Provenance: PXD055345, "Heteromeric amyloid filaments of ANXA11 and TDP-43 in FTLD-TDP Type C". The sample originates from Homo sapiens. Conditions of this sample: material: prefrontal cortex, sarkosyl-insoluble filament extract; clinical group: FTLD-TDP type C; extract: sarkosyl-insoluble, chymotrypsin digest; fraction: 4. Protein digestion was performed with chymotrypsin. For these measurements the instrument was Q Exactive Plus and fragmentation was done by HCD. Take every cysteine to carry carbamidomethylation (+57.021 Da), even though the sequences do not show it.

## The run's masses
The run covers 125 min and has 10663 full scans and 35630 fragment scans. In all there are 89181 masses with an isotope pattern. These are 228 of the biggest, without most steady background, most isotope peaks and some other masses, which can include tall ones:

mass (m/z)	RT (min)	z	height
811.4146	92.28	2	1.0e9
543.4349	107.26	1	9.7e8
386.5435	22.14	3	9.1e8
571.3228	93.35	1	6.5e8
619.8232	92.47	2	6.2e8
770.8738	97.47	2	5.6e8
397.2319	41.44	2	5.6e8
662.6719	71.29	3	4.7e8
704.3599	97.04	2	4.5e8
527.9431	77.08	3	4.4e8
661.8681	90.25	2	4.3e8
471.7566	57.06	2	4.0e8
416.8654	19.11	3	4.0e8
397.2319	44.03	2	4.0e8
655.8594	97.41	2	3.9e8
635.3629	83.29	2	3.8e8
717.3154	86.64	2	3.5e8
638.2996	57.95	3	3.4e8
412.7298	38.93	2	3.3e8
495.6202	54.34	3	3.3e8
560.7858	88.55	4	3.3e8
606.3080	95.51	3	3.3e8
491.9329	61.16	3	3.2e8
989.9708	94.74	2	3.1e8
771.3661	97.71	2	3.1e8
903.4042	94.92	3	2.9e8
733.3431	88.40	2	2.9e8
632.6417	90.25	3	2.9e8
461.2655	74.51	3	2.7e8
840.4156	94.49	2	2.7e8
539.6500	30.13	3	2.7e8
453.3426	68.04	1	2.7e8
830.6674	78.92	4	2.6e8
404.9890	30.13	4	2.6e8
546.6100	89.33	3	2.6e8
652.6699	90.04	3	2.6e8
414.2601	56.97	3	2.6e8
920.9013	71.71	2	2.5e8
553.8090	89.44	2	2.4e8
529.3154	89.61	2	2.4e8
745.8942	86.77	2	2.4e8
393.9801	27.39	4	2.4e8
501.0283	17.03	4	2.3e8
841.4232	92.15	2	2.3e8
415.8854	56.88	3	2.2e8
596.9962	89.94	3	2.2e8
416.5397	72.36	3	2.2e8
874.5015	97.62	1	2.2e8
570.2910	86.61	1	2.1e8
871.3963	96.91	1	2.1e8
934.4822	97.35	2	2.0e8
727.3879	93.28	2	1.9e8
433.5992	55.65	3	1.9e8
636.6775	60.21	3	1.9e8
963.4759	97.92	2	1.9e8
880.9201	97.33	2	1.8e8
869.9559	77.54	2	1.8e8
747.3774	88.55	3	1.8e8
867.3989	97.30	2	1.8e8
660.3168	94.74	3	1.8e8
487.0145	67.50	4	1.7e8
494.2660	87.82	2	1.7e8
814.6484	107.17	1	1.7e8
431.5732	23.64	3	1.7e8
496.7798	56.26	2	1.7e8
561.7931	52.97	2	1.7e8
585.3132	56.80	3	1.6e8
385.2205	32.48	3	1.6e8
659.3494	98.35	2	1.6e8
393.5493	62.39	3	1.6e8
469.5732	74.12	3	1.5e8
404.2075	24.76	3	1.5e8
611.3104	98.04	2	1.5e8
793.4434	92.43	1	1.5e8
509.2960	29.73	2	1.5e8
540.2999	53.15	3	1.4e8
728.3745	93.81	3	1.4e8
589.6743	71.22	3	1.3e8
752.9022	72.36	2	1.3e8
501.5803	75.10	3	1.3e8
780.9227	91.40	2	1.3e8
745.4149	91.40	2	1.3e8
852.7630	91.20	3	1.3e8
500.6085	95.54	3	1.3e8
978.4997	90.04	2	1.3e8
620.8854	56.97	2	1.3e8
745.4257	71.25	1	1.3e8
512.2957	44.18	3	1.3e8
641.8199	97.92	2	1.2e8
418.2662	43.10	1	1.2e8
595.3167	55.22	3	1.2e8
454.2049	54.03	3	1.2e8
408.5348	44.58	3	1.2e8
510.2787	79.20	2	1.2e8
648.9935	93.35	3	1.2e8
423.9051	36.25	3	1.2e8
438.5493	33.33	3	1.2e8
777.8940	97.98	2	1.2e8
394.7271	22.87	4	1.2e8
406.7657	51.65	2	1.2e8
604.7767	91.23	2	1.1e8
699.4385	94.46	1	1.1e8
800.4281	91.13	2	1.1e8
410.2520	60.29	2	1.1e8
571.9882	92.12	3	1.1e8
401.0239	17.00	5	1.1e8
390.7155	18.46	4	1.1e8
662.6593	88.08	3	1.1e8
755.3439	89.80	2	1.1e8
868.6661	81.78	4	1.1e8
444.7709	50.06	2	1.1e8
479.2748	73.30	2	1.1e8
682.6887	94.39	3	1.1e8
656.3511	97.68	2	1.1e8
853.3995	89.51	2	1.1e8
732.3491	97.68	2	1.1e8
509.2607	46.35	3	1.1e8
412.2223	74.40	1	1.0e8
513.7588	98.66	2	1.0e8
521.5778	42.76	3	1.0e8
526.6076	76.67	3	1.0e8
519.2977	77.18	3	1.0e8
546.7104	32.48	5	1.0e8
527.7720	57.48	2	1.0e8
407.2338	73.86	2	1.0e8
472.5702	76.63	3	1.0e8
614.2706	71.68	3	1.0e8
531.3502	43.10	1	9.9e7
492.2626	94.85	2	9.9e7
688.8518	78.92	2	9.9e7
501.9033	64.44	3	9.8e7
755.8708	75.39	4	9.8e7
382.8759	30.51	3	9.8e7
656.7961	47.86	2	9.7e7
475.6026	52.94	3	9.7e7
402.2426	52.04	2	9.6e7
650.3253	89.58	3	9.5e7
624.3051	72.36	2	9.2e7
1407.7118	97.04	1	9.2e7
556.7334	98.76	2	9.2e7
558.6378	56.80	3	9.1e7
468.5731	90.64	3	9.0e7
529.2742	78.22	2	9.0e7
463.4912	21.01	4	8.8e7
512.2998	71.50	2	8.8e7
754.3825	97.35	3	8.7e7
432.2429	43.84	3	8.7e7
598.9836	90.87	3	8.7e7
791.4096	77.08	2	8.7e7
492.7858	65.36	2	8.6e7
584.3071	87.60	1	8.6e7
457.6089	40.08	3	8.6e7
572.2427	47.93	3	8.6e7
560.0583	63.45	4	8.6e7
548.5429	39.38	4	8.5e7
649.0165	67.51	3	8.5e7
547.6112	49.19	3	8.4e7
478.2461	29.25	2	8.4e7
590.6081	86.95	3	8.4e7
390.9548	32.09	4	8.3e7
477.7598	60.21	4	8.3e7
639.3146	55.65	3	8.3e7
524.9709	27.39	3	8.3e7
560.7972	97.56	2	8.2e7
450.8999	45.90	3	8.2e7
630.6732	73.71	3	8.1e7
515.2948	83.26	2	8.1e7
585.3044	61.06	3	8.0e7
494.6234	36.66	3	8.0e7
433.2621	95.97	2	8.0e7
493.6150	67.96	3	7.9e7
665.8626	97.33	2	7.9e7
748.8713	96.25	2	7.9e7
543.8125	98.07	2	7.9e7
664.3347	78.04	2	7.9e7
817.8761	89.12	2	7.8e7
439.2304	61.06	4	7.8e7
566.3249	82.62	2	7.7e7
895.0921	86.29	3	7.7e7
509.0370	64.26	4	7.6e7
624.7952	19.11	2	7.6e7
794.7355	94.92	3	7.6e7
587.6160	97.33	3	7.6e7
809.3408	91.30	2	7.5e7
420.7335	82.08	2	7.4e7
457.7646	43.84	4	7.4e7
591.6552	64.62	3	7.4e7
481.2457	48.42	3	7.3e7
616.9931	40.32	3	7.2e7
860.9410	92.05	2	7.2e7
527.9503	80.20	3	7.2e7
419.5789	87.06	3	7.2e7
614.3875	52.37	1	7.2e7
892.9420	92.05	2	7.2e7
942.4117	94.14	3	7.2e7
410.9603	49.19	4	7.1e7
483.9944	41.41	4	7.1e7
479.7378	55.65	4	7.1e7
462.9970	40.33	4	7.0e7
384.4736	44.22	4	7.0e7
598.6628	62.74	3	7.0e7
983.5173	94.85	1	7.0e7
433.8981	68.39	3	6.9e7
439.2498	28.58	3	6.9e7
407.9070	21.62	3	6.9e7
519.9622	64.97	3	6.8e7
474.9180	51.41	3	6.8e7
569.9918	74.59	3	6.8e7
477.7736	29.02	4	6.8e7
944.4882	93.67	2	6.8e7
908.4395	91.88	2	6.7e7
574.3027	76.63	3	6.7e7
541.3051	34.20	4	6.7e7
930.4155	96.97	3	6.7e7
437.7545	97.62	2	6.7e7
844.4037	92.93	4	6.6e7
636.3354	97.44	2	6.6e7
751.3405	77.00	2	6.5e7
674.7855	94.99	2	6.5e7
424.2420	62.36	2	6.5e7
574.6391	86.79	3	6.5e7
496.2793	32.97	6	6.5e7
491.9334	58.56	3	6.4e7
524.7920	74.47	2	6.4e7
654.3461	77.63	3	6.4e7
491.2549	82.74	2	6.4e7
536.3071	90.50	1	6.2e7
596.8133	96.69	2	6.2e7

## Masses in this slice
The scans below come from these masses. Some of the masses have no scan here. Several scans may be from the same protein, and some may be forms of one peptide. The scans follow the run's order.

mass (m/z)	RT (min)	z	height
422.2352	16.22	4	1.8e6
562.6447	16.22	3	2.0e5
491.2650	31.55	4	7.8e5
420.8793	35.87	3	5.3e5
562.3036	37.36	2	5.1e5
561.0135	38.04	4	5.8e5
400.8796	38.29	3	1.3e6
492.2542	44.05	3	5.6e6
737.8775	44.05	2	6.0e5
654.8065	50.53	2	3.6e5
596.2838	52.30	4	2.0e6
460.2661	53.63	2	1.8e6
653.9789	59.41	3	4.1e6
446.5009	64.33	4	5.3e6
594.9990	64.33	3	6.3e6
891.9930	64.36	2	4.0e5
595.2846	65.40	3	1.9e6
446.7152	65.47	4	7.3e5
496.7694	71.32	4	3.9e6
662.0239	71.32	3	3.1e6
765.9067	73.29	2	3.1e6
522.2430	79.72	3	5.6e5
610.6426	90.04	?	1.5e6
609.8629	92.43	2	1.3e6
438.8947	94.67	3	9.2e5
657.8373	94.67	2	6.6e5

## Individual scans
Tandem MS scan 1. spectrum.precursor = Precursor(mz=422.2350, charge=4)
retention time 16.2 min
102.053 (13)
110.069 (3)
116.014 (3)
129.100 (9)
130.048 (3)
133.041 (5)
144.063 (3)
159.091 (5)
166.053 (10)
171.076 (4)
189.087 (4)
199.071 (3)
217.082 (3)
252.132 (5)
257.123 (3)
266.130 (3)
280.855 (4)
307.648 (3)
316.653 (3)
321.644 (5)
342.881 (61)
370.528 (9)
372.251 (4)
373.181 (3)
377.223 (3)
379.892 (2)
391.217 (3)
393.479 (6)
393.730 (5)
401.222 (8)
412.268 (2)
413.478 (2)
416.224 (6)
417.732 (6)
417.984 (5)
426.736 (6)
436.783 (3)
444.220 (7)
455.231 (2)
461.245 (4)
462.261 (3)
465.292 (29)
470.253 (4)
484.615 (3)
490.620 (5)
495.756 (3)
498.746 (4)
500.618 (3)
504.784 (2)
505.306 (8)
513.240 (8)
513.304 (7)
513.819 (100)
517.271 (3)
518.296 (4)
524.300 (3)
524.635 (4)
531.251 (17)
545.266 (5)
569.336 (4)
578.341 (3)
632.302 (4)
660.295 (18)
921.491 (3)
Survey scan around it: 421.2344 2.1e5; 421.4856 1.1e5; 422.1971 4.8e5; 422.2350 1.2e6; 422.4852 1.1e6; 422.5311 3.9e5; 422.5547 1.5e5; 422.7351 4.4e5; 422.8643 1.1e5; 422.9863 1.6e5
Hits:
* DTRASEPGKKRVRW (0.99)
Protein: YLP motif-containing protein 1 (YLPM1, P49750)
Peak assignments: y8++ (513.82) | y8+++ (342.88) | y7++ (465.29) | b6 (660.30) | b5 (531.25) | immonium E (102.05) | b5-H2O (513.24) | y8-NH3++ (505.31) | b4 (444.22) | y13++++ (393.48) | prec-H2O++++ (417.73) | a4 (416.22) | prec-H2O++++ iso1 (417.98) | y12+++ (490.62) | y13++++ iso1 (393.73) | immonium W (159.09) | b6-H2O++ (321.64) | y9-H2O++ (569.34) | a6 (632.30) | a2 (189.09) | y13+++ iso1 (524.64) | y13+++ (524.30) | y6++ (436.78) | b2-H2O (199.07) | b5++ (266.13) | b3 (373.18) | y9++ (578.34) | b5-H2O++ (257.12) | b2 (217.08)

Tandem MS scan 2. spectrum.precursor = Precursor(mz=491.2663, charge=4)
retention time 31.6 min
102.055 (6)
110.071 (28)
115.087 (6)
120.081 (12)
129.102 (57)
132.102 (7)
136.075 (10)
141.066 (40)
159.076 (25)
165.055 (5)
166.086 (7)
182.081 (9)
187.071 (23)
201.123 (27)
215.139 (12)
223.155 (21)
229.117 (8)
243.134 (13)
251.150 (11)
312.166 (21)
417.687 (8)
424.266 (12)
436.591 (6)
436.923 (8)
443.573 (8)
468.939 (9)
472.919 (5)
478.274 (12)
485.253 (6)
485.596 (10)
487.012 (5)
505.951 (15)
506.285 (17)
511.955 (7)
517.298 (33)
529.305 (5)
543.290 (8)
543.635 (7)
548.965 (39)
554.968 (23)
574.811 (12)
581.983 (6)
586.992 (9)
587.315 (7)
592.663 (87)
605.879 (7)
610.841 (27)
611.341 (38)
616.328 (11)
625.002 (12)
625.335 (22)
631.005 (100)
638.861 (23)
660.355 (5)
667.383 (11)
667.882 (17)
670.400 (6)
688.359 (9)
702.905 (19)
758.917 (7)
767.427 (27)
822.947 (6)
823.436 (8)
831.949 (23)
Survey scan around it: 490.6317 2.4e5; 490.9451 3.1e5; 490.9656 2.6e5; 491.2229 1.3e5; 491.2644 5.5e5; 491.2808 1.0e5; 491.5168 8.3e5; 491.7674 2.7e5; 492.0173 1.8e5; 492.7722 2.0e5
Hits:
* ADLEEKKDADRKRAIGF (0.99)
Protein: YLP motif-containing protein 1 (YLPM1, P49750)
Peak assignments: y16+++ (631.01) | y15+++ (592.66) | y9++ (517.30) | y13++ (767.43) | int DL-CO (201.12) | a2 (159.08) | y11++ (638.86) | y14++ (831.95) | b2 (187.07) | y14+++ (554.97) | y12++ (702.91) | int LE (243.13) | y10++ (574.81) | y7++ (424.27) | immonium F (120.08) | int LE-CO (215.14) | y12+++ (468.94) | int DL (229.12) | y14-NH3++ (823.44) | y13+++ (511.96) | y1 (166.09) | y13-NH3++ (758.92) | y14-H2O++ (822.95) | immonium E (102.06) | prec-NH3++++ (487.01)

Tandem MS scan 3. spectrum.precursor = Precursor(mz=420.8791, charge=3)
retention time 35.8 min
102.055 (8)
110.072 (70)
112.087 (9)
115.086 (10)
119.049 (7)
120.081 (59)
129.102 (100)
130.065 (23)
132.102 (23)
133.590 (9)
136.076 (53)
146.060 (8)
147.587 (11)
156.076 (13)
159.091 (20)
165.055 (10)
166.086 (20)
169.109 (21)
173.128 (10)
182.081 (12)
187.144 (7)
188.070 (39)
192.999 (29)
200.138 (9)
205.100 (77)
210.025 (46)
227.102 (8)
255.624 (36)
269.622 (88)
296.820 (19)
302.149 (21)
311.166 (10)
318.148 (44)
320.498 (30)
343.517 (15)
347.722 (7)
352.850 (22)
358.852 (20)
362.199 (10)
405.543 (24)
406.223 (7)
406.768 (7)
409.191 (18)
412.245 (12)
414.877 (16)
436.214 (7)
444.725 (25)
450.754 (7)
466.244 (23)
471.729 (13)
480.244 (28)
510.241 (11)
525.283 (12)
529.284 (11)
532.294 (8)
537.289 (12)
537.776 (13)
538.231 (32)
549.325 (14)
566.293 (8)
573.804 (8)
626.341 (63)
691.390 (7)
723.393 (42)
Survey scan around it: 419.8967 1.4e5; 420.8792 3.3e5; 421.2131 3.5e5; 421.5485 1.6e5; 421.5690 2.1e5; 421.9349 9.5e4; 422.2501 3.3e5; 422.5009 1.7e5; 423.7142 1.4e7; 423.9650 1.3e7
Hits:
* HRDEPPRAPW (0.99)
Protein: YLP motif-containing protein 1 (YLPM1, P49750)
Peak assignments: b4++ (269.62) | y1 (205.10) | immonium H (110.07) | y5 (626.34) | b5++ (318.15) | y6 (723.39) | b4 (538.23) | b8++ (480.24) | b7++ (444.73) | y2 (302.15) | immonium W (159.09) | b3 (409.19) | prec-H2O+++ (414.88) | b8-NH3++ (471.73) | y4 (529.28) | a4 (510.24) | b2++ (147.59) | y6++ (362.20) | immonium R-NH3 (112.09) | immonium E (102.06) | int EP (227.10) | b7-NH3++ (436.21)

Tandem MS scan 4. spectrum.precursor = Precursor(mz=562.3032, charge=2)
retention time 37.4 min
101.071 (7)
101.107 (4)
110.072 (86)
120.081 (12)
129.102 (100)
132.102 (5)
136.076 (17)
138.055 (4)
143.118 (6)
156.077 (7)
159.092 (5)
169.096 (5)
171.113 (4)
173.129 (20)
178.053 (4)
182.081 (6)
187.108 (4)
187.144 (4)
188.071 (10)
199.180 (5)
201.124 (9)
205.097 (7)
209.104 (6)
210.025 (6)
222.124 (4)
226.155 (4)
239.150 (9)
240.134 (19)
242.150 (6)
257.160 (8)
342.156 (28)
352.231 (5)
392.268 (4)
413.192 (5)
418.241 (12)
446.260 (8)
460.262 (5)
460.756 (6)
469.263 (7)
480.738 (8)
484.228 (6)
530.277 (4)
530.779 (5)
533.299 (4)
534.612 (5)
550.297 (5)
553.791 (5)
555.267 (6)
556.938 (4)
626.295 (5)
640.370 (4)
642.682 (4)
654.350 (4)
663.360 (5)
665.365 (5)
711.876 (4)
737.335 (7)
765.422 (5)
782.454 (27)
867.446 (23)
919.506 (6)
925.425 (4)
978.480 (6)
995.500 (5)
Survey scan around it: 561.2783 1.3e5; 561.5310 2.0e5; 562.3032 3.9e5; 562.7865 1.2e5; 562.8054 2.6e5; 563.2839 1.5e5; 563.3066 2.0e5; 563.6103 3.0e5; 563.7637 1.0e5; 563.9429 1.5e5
Hits:
* KQLQAAAAHW (0.99)
Protein: YLP motif-containing protein 1 (YLPM1, P49750)
Peak assignments: immonium H (110.07) | y2 (342.16) | b8 (782.45) | y8 (867.45) | b2-NH3 (240.13) | b2-H2O (239.15) | b2 (257.16) | y1 (205.10) | y7-NH3 (737.34) | immonium Q (101.07) | y4 (484.23) | int AH (209.10) | int QL (242.15) | y9-NH3 (978.48) | b9 (919.51) | y5 (555.27) | y6 (626.30) | b8-NH3 (765.42) | b9++ (460.26) | prec-NH3++ (553.79) | y9 (995.50) | y3 (413.19) | b3-H2O (352.23) | immonium W (159.09) | a1 (101.11) | b6 (640.37)

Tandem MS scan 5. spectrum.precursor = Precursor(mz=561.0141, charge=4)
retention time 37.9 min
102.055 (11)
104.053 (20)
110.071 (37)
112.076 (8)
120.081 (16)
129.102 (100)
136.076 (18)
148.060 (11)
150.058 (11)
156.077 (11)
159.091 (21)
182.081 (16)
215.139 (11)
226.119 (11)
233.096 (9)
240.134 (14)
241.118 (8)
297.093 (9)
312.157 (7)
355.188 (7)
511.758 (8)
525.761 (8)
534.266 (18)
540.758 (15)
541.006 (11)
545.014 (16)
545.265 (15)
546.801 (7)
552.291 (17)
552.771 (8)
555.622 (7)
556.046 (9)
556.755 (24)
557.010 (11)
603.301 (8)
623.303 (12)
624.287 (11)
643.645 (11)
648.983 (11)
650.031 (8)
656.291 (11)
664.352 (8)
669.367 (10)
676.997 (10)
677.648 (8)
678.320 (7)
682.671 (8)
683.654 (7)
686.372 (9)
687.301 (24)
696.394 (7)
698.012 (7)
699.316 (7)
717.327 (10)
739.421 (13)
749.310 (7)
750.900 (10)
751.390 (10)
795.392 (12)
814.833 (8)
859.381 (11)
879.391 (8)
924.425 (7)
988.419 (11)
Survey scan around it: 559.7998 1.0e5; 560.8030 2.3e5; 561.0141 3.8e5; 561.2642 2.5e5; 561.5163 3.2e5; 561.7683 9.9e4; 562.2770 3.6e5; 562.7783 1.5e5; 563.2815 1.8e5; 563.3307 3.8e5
Hits:
* KEINKMADHWETAPRHM[+15.9949]M (0.80)
* KEINKMADHWETAPRHMM[+15.9949] (0.15)
Protein: YLP motif-containing protein 1 (YLPM1, P49750)
Peak assignments for the first candidate: immonium H (110.07) | prec-NH3++++ (556.76) | y5 (687.30) | immonium W (159.09) | immonium M (104.05) | b9++ (534.27) | prec-CH4SO++++ (545.01) | prec-CH4SO++++ iso1 (545.27) | b2-H2O (240.13) | y5-CH4SO (623.30) | y7-CH4SO (795.39) | y7 (859.38) | b16+++ (648.98) | y8 (988.42) | y15+++ (624.29) | prec-NH3++++ iso1 (557.01) | y10++ (656.29) | immonium E (102.06) | y1 (150.06) | y2 (297.09) | y2-CH4SO (233.10) | b15+++ (603.30) | b9-NH3++ (525.76) | y13++ (814.83) | b2-NH3 (241.12) | y12++ (749.31) | y8-CH4SO (924.43) | b17+++ (698.01)

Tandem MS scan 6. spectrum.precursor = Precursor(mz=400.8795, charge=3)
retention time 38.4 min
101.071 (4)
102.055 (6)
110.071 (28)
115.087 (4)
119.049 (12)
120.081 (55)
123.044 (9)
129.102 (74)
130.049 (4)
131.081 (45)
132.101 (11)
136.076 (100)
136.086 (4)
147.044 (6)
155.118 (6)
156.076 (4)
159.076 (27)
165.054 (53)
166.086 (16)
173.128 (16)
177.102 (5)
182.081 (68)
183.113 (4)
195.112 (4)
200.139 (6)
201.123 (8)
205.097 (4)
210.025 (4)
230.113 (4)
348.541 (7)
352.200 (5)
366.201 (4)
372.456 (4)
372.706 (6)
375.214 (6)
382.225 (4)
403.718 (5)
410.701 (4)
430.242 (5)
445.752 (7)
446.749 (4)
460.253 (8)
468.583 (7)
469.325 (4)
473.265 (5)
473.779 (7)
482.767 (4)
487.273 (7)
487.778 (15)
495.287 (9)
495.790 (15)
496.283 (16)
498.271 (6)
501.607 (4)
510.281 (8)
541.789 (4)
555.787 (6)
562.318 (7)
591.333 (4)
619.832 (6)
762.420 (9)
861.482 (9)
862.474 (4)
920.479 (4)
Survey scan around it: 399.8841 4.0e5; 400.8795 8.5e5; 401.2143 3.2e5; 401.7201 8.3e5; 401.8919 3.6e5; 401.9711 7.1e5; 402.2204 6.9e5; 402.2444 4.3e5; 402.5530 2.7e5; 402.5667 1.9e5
Hits:
* SAAKTKGFEVY (0.90)
Protein: YLP motif-containing protein 1 (YLPM1, P49750)
Peak assignments: immonium Y (136.08) | y1 (182.08) | immonium F (120.08) | a2 (131.08) | b2 (159.08) | b10++ (510.28) | immonium E (102.06) | b9 (920.48) | b3 (230.11)

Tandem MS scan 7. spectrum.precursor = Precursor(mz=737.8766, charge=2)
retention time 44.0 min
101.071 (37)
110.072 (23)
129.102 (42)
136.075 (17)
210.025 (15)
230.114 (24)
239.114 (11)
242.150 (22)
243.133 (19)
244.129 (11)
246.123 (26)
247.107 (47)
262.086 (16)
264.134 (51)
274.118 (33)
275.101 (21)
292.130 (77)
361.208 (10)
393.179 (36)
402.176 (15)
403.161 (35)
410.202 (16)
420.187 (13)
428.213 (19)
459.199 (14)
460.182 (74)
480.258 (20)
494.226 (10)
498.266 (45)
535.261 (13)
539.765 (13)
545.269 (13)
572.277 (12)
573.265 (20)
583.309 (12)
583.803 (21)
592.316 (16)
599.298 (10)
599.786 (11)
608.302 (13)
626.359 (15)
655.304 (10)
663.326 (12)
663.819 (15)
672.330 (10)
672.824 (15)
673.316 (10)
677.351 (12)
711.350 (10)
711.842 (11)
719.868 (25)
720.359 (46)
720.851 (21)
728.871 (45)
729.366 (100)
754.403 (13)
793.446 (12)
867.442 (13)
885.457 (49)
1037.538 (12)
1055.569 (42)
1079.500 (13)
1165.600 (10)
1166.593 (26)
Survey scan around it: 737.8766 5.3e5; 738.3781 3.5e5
Hits:
* QYQGIMQKHTQL (0.99)
Protein: YLP motif-containing protein 1 (YLPM1, P49750)
Peak assignments: prec-NH3++ (729.37) | b2 (292.13) | b4-NH3 (460.18) | a2 (264.13) | y7 (885.46) | y4 (498.27) | prec-H2O++ (728.87) | y9 (1055.57) | a1 (101.07) | b3-NH3 (403.16) | b2-H2O (274.12) | y10-NH3 (1166.59) | int TQ (230.11) | immonium H (110.07) | y2-H2O (242.15) | b2-NH3 (275.10) | y10-NH3++ (583.80) | b5-NH3 (573.27) | y4-H2O (480.26) | y2-NH3 (243.13) | immonium Y (136.08) | y10++ (592.32) | b3-H2O (402.18) | b11-NH3++ (663.82) | y5 (626.36) | b4-H2O (459.20) | y7-H2O (867.44) | b3 (420.19) | b10++ (608.30) | b5-H2O (572.28) | y10-H2O++ (583.31) | b11-H2O++ (663.33) | int HT (239.11) | b10-NH3++ (599.79) | b10-H2O++ (599.30) | y10-H2O (1165.60) | y3 (361.21) | b11++ (672.33)

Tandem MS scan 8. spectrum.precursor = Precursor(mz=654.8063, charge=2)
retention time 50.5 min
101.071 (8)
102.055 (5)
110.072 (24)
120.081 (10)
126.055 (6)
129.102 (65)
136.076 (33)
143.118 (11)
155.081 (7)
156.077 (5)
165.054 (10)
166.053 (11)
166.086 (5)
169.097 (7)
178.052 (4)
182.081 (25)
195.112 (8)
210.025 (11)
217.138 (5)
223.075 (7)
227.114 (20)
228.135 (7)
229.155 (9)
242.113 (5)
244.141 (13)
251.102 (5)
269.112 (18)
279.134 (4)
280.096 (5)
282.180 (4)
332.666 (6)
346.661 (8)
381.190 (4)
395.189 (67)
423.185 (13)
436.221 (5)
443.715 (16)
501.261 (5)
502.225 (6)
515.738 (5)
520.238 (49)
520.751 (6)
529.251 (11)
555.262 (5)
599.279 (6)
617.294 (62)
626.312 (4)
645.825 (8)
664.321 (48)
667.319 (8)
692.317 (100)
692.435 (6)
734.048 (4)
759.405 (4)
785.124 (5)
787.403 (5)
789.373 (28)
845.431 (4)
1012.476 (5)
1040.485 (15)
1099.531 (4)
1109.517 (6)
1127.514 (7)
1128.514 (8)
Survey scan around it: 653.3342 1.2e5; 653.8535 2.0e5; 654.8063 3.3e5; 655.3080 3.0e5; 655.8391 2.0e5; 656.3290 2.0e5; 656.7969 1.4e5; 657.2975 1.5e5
Hits:
* SRPGMYPPPGSY (0.99)
Protein: YLP motif-containing protein 1 (YLPM1, P49750)
Peak assignments: b6 (692.32) | b7++ (395.19) | y6 (617.29) | y5 (520.24) | a6 (664.32) | immonium Y (136.08) | b7 (789.37) | y1 (182.08) | b2-NH3 (227.11) | y2 (269.11) | b8++ (443.72) | b10 (1040.49) | y4 (423.19) | b2 (244.14) | b5 (529.25) | b11 iso1 (1128.51) | b6++ (346.66) | int PP (195.11) | b11 (1127.51) | int PG (155.08) | y6-H2O (599.28) | y5-H2O (502.23) | b10++ (520.75) | b11-H2O (1109.52) | b11-H2O++ (555.26) | a5 (501.26) | int PGS (242.11) | int PPPGS (436.22) | y2-H2O (251.10) | a11 (1099.53) | b4-NH3 (381.19)

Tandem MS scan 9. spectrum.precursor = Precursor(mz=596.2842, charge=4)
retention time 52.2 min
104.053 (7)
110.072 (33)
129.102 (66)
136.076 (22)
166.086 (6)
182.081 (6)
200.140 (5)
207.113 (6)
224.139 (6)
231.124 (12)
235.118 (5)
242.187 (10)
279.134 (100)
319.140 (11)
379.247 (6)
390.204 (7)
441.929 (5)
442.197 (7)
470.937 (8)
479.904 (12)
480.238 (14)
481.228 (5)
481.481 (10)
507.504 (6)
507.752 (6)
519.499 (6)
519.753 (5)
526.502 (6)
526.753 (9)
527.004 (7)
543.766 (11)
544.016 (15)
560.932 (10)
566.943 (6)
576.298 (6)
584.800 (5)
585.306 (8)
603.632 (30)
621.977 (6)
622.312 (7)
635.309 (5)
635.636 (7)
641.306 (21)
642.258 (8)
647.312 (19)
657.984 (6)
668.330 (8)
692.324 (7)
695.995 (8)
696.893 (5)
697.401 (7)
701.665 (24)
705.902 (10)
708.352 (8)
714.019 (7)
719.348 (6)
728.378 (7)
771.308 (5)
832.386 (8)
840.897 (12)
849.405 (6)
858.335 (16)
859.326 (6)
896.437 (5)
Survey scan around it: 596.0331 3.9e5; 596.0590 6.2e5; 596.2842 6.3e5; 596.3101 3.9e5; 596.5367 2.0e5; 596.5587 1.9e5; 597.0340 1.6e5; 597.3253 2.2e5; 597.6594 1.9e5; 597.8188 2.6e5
Hits:
* GRDRGPFRPEPGDGGEKMYPY at M+1 (0.90)
Protein: YLP motif-containing protein 1 (YLPM1, P49750)
Peak assignments: y2 (279.13) | b17+++ (603.63) | b19+++ (701.67) | immonium Y (136.08) | b18+++ (647.31) | b13+++ iso1 (480.24) | b16++ (840.90) | b13+++ (479.90) | b16+++ (560.93) | b10++ iso1 (585.31) | b16-NH3++ (832.39) | b10+++ (390.20) | immonium M (104.05) | y3 (442.20) | y1 (182.08) | b13++ (719.35) | b17-NH3++ (896.44) | b10++ (584.80)

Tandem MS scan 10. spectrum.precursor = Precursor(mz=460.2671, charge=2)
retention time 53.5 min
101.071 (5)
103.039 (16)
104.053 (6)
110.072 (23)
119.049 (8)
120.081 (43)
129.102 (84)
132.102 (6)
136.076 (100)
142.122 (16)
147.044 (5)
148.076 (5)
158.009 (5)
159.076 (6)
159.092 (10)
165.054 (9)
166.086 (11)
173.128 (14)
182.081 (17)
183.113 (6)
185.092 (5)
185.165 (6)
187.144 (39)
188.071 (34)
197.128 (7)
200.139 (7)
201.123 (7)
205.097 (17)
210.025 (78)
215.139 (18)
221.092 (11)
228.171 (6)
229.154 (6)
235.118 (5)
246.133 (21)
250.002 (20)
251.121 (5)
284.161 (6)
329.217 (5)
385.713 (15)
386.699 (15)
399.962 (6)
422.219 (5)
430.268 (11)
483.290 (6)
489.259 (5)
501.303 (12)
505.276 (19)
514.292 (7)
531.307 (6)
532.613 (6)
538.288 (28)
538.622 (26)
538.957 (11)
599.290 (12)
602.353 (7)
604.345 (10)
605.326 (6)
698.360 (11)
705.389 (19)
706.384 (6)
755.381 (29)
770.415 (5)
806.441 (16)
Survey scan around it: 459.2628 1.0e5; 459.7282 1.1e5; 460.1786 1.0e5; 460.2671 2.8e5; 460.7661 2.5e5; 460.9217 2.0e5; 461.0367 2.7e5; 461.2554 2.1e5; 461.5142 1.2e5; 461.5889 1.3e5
Hits:
* ITTVKTAW (0.98)
Protein: Peptidyl-prolyl cis-trans isomerase B (PPIB, P23284)
Peak assignments: a2 (187.14) | y4 (505.28) | y6 (705.39) | b2 (215.14) | y1 (205.10) | y7 (806.44) | immonium W (159.09) | y5 (604.35) | b2-H2O (197.13)

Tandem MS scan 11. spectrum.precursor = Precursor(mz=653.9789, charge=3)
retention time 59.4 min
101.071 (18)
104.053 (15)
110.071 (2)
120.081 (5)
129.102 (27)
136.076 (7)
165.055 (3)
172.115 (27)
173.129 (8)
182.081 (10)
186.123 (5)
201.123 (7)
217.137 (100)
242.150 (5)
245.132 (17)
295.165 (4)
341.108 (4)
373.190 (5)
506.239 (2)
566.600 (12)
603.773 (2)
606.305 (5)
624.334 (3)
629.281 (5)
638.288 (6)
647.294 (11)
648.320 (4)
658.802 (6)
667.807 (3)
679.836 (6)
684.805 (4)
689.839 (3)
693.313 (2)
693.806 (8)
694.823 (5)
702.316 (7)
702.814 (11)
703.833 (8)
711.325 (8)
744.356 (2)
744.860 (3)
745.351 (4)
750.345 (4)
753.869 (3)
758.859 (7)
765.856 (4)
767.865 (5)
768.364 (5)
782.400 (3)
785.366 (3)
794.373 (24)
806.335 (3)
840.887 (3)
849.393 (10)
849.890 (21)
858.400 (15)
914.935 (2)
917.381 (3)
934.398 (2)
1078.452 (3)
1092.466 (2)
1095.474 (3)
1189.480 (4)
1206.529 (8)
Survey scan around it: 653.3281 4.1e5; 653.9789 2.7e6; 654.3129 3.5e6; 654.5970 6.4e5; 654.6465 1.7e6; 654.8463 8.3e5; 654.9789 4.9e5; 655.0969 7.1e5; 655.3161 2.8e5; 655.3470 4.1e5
Hits:
* MIQGGDFTRGDGTGGKSIY (0.99)
Protein: Peptidyl-prolyl cis-trans isomerase B (PPIB, P23284)
Peak assignments: a2 (217.14) | y16++ (794.37) | y17-NH3++ (849.89) | immonium Q (101.07) | b2 (245.13) | y17++ (858.40) | immonium M (104.05) | y1 (182.08) | y17-H2O++ (849.39) | int SI-CO (173.13) | immonium Y (136.08) | int SI (201.12) | y13++ (679.84) | int IQ (242.15) | b3 (373.19) | immonium F (120.08) | y12++ (606.31) | int GK (186.12) | y15++ (765.86) | y2 (295.17) | y6 (624.33) | y8 (782.40) | y16-H2O++ (785.37) | y18++ (914.94)

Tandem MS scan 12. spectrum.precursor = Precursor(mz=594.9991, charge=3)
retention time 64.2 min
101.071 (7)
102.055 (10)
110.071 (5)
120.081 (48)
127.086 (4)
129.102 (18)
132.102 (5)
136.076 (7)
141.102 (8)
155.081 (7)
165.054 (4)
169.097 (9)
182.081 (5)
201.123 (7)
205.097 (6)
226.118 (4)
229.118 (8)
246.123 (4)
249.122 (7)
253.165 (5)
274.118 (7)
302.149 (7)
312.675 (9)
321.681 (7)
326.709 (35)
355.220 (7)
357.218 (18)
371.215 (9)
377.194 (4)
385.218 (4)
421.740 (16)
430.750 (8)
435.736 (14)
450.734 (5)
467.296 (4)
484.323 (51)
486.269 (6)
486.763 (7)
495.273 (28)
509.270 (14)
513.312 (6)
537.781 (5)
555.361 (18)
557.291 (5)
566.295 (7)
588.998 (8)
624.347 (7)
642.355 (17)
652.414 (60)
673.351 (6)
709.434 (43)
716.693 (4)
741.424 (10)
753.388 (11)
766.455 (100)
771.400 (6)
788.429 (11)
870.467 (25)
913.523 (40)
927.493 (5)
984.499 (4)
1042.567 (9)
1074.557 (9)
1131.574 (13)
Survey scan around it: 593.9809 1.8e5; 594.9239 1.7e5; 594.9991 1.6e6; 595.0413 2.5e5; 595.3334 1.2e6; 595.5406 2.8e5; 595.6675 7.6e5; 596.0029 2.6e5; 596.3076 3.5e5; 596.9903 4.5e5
Hits:
* IRDKEVEFGGPAPRVL (0.99)
Protein: YLP motif-containing protein 1 (YLPM1, P49750)
Peak assignments: y8 (766.46) | y6 (652.41) | y4 (484.32) | immonium F (120.08) | y7 (709.43) | y9 (913.52) | y6++ (326.71) | b7 (870.47) | y5 (555.36) | b5 (642.36) | b8++ (509.27) | b7++ (435.74) | b10 (1131.57) | b6 (741.42) | immonium E (102.06) | b5-H2O++ (312.68) | b9 (1074.56) | y10 (1042.57) | int PA (169.10) | b6++ (371.22) | int EV (229.12) | int PA-CO (141.10) | prec-H2O+++ (589.00) | b10++ (566.30) | y7++ (355.22) | int GP (155.08) | int EV-CO (201.12) | b5-H2O (624.35) | b5++ (321.68) | b4 (513.31) | int FG (205.10) | b2-NH3 (253.17) | y1 (132.10) | b10-H2O++ (557.29) | b9++ (537.78) | b2-NH3++ (127.09) | y4-NH3 (467.30) | b3 (385.22) | int GPA (226.12)

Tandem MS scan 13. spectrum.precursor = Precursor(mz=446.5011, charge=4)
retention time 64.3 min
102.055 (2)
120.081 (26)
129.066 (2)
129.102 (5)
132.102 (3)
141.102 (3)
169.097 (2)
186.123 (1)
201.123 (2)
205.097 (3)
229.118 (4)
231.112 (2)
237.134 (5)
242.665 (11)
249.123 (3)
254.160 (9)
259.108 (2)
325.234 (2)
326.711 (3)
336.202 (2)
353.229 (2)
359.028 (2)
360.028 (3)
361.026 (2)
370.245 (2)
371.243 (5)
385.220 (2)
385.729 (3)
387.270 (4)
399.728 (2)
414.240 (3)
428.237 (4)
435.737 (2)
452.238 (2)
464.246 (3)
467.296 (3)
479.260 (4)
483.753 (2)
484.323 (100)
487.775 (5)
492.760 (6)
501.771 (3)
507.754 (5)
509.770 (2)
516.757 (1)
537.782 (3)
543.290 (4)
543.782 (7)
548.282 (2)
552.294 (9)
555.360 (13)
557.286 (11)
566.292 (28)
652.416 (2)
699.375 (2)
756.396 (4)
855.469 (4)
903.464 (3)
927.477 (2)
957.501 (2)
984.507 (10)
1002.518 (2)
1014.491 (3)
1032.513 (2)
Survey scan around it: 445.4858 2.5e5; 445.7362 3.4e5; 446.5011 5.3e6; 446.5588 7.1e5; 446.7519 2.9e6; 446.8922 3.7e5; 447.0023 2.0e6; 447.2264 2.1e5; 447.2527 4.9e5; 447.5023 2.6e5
The same neutral mass as scan 12, in a different charge state and at about the same time. Recurring here: that scan's b7++, b9++, b10++, y1, y4, y5, y6 and y6++.
Hits:
* IRDKEVEFGGPAPRVL (0.98)
Protein: YLP motif-containing protein 1 (YLPM1, P49750)
Peak assignments: y4 (484.32) | b10++ (566.29) | immonium F (120.08) | y5 (555.36) | y4++ (242.67) | b10-H2O++ (557.29) | int PR (254.16) | y3 (387.27) | int EV (229.12) | int PA-CO (141.10) | y4-NH3 (467.30) | int FG (205.10) | y6++ (326.71) | b9++ (537.78) | y1 (132.10) | y6 (652.42) | int EV-CO (201.12) | b7++ (435.74) | immonium E (102.06) | int PRV (353.23) | int PA (169.10) | y3-NH3 (370.25) | b3 (385.22)

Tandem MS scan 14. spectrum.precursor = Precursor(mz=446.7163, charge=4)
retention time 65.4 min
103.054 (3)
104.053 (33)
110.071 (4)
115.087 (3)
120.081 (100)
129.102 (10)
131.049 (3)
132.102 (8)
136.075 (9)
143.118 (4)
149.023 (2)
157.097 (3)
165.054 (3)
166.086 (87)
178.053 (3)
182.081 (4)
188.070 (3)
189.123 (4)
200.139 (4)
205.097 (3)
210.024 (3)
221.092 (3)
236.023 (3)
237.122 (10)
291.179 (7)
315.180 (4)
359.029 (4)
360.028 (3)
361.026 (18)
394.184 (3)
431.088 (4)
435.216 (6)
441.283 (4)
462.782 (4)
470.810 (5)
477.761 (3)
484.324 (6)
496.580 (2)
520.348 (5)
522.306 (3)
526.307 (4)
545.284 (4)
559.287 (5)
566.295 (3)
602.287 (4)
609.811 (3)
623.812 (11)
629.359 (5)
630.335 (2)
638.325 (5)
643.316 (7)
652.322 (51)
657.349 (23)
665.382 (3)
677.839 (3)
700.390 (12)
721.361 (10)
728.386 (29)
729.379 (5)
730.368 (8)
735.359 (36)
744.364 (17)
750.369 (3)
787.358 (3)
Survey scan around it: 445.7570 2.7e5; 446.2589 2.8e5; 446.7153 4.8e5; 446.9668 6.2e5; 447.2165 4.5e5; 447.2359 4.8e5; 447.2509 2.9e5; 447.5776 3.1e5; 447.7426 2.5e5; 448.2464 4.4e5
Hits:
* DRKSDRPVYEGPSMF (0.99)
Protein: YLP motif-containing protein 1 (YLPM1, P49750)
Peak assignments: immonium F (120.08) | y1 (166.09) | b11++ (652.32) | b13-H2O++ (735.36) | immonium M (104.05) | b13++ (744.36) | b10++ (623.81) | immonium Y (136.08) | b11-H2O++ (643.32) | b11+++ (435.22) | b9++ (559.29) | b5 (602.29) | b8++ (477.76) | b13+++ (496.58)

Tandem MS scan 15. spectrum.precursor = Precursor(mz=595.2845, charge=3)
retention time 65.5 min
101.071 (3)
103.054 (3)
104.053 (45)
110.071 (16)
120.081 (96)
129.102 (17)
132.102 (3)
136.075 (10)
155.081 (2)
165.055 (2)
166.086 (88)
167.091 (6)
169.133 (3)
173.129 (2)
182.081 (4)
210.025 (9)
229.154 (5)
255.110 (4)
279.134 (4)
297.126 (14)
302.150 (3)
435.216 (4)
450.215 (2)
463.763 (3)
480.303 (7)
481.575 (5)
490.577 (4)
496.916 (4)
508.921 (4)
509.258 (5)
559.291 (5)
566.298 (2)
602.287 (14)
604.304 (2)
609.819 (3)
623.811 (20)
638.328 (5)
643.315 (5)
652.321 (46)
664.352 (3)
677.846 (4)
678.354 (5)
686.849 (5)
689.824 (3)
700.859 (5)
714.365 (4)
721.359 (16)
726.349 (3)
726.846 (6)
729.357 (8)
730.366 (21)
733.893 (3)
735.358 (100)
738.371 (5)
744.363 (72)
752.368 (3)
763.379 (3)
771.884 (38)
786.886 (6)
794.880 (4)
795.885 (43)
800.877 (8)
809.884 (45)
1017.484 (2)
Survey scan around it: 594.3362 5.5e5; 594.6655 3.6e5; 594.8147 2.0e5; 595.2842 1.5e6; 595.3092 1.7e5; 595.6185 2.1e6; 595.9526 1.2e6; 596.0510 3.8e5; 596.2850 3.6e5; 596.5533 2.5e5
The same neutral mass as scan 14, in a different charge state and at about the same time. The peaks in common include scan 14's b5, b9++, b10++, b11++, b13++ and y1.
Hits:
* DRKSDRPVYEGPSMF (0.99)
Protein: YLP motif-containing protein 1 (YLPM1, P49750)
Peak assignments: b13-H2O++ (735.36) | immonium F (120.08) | y1 (166.09) | b13++ (744.36) | b11++ (652.32) | immonium M (104.05) | b14++ (809.88) | b10++ (623.81) | b5 (602.29) | y2 (297.13) | immonium Y (136.08) | b14-H2O++ (800.88) | y1 iso1 (167.09) | b9++ (559.29) | b11-H2O++ (643.32) | b2-NH3 (255.11) | int GP (155.08)

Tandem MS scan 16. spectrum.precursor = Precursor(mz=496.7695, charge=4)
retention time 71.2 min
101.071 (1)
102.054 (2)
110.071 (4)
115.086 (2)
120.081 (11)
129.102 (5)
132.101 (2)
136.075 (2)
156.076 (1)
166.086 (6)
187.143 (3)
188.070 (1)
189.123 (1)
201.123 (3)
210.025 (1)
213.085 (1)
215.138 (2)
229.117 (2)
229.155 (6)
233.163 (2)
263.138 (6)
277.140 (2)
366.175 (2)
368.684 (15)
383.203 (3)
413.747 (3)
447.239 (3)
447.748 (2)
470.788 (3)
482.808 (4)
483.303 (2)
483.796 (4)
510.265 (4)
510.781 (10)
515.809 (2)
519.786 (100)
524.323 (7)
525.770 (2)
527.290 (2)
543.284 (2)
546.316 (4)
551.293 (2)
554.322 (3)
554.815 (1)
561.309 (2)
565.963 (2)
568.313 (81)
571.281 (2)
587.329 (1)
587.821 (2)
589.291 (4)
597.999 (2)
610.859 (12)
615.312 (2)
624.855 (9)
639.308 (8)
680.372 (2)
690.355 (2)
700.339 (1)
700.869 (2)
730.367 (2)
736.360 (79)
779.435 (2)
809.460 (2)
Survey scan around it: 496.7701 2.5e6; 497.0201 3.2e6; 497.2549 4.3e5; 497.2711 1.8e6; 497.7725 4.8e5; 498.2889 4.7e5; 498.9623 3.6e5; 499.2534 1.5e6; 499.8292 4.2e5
Hits:
* GERITLRPDPLPERSTF (0.90)
Protein: YLP motif-containing protein 1 (YLPM1, P49750)
Peak assignments: b9++ (519.79) | b10++ (568.31) | y6 (736.36) | y6++ (368.68) | immonium F (120.08) | b9-H2O++ (510.78) | b11++ (624.86) | y5 (639.31) | y1 (166.09) | y4 (510.27) | int IT-CO (187.14) | b7++ (413.75) | int PER (383.20) | int IT (215.14) | y10-NH3++ (571.28) | b7-NH3 (809.46) | int PLPERS (680.37) | immonium E (102.05) | int PD (213.09)

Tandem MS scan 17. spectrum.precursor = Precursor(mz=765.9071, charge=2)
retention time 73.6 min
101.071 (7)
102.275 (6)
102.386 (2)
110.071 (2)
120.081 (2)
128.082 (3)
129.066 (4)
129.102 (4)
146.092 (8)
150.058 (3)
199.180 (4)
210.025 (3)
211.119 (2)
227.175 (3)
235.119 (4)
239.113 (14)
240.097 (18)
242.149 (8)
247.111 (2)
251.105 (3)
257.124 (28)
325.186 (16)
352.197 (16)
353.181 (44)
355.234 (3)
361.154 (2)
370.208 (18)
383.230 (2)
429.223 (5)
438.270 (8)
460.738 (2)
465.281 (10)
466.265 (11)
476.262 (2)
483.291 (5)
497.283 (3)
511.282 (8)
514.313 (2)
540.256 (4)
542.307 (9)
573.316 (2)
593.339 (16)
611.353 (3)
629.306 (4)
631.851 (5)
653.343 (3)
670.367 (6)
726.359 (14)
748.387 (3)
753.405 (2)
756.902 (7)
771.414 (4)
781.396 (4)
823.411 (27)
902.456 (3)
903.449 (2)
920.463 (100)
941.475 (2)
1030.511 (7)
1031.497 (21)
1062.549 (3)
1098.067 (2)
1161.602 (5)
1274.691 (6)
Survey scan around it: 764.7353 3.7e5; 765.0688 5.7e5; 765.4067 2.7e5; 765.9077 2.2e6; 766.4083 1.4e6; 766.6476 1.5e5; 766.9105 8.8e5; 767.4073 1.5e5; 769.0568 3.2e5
Hits:
* QQIIQPPPHIQTM (0.99)
Protein: YLP motif-containing protein 1 (YLPM1, P49750)
Peak assignments: y8 (920.46) | b3-NH3 (353.18) | b2 (257.12) | y7 (823.41) | y9-NH3 (1031.50) | b3 (370.21) | b2-NH3 (240.10) | b5-H2O (593.34) | b3-H2O (352.20) | b2-H2O (239.11) | y6 (726.36) | b4-NH3 (466.27) | b4-H2O (465.28) | int PPPHI (542.31) | int QI (242.15) | b9-H2O++ (511.28) | y9-H2O (1030.51) | prec-H2O++ (756.90) | a1 (101.07) | int PPPHIQ (670.37) | y11 (1274.69) | b4 (483.29) | b11-H2O++ (631.85) | y10 (1161.60) | int PPPH (429.22) | int PH (235.12) | y5 (629.31) | int II-CO (199.18) | int QII (355.23) | int II (227.18) | y8-H2O (902.46) | y1 (150.06) | y2 (251.11) | b5 (611.35) | y3-H2O (361.15) | int PHIQ (476.26) | immonium H (110.07) | y8++ (460.74) | int PPHIQ (573.32)

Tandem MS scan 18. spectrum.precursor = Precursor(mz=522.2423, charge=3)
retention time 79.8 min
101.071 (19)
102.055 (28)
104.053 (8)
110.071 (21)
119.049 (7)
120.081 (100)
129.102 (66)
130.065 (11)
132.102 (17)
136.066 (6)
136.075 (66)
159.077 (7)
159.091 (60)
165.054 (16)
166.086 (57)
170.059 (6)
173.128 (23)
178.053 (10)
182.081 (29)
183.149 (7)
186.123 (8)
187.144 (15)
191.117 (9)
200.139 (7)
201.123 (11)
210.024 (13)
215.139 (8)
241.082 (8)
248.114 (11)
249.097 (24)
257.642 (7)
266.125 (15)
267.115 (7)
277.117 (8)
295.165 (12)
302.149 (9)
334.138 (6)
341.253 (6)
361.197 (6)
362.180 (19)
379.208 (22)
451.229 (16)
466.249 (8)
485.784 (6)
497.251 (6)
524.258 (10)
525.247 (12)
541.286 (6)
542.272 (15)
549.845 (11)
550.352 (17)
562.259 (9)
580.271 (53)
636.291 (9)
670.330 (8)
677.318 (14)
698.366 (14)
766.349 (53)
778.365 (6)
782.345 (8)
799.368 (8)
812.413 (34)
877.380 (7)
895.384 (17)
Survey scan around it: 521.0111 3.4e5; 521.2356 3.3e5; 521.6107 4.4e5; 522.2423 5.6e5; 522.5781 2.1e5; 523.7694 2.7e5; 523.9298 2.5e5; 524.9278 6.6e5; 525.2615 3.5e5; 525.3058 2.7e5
Hits:
* QHLYQEWEREF (0.99)
Protein: YLP motif-containing protein 1 (YLPM1, P49750)
Peak assignments: immonium F (120.08) | immonium Y (136.08) | immonium W (159.09) | y1 (166.09) | y5 (766.35) | y4 (580.27) | immonium E (102.06) | b2-NH3 (249.10) | b3 (379.21) | immonium H (110.07) | a1 (101.07) | b3-NH3 (362.18) | y6 (895.38) | y3 (451.23) | b4 (542.27) | b2 (266.13) | b4-NH3 (525.25) | b2-H2O (248.11) | b4-H2O (524.26) | y4-H2O (562.26) | b6 (799.37) | y2-H2O (277.12) | b6-NH3 (782.35) | b5 (670.33) | y6-H2O (877.38) | b3-H2O (361.20)

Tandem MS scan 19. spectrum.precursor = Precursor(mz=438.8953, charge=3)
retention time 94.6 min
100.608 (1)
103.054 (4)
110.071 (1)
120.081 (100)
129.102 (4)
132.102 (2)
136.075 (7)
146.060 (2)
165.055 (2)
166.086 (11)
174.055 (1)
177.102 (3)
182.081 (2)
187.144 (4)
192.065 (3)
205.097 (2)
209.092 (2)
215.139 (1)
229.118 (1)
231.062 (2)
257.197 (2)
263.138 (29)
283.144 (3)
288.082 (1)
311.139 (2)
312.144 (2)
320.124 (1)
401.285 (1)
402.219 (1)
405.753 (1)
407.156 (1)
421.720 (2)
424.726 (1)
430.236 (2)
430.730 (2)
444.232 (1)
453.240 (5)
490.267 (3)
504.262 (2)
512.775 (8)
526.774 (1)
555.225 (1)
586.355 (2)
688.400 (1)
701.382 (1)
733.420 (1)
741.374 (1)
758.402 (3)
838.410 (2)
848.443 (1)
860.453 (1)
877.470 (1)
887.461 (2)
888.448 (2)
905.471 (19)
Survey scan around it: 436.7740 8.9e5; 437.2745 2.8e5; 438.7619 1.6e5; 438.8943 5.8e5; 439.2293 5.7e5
Hits:
* KKTLDDGFFPF (0.99)
Protein: YLP motif-containing protein 1 (YLPM1, P49750)
Peak assignments: immonium F (120.08) | y2 (263.14) | b8 (905.47) | y1 (166.09) | b8++ (453.24) | b2++ (129.10) | int TL-CO (187.14) | b7 (758.40) | int GF-CO (177.10) | b8-NH3 (888.45) | b8-H2O (887.46) | int DD (231.06) | b2 (257.20) | int GF (205.10) | b5 (586.36) | b6 (701.38) | int DDG (288.08) | int LD (229.12) | int DGF (320.12) | b8-H2O++ (444.23) | b9++ (526.77) | int TL (215.14) | b7-NH3 (741.37) | a8 (877.47)

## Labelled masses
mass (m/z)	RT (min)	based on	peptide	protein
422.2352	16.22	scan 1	DTRASEPGKKRVRW	YLPM1
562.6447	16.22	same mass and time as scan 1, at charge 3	DTRASEPGKKRVRW	YLPM1
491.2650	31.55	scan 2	ADLEEKKDADRKRAIGF	YLPM1
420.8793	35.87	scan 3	HRDEPPRAPW	YLPM1
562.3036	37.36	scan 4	KQLQAAAAHW	YLPM1
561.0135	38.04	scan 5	KEINKMADHWETAPRHM[+15.9949]M (site uncertain)	YLPM1
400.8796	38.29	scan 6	SAAKTKGFEVY	YLPM1
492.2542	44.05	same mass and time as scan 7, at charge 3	QYQGIMQKHTQL	YLPM1
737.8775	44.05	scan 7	QYQGIMQKHTQL	YLPM1
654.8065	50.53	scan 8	SRPGMYPPPGSY	YLPM1
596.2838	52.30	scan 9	GRDRGPFRPEPGDGGEKMYPY at M+1	YLPM1
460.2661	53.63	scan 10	ITTVKTAW	PPIB
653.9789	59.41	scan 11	MIQGGDFTRGDGTGGKSIY	PPIB
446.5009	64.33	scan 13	IRDKEVEFGGPAPRVL	YLPM1
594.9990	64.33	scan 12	IRDKEVEFGGPAPRVL	YLPM1
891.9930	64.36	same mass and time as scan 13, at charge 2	IRDKEVEFGGPAPRVL	YLPM1
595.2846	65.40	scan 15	DRKSDRPVYEGPSMF	YLPM1
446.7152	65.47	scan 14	DRKSDRPVYEGPSMF	YLPM1
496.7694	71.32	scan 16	GERITLRPDPLPERSTF	YLPM1
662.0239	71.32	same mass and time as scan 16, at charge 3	GERITLRPDPLPERSTF	YLPM1
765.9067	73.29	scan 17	QQIIQPPPHIQTM	YLPM1
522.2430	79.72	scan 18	QHLYQEWEREF	YLPM1
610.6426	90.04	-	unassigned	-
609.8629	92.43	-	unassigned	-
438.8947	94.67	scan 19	KKTLDDGFFPF	YLPM1
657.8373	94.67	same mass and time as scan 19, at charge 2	KKTLDDGFFPF	YLPM1

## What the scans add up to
- Scans 1, 2, 3, 4, 5, 6, 7, 8, 9, 12, 13, 14, 15, 16, 17, 18 and 19: 15 peptides of YLP motif-containing protein 1 (YLPM1, P49750). These scans cover residues 381-390, 401-412, 420-432, 449-459, 1163-1193, 1501-1512, 1659-1675, 1767-1781, 1854-1869, 1918-1928, 1946-1956, 1978-1995 and 2088-2118 of its 2146 residues.
- Scans 10 and 11: 2 peptides of Peptidyl-prolyl cis-trans isomerase B (PPIB, P23284). These scans cover residues 101-119 and 154-161 of its 216 residues.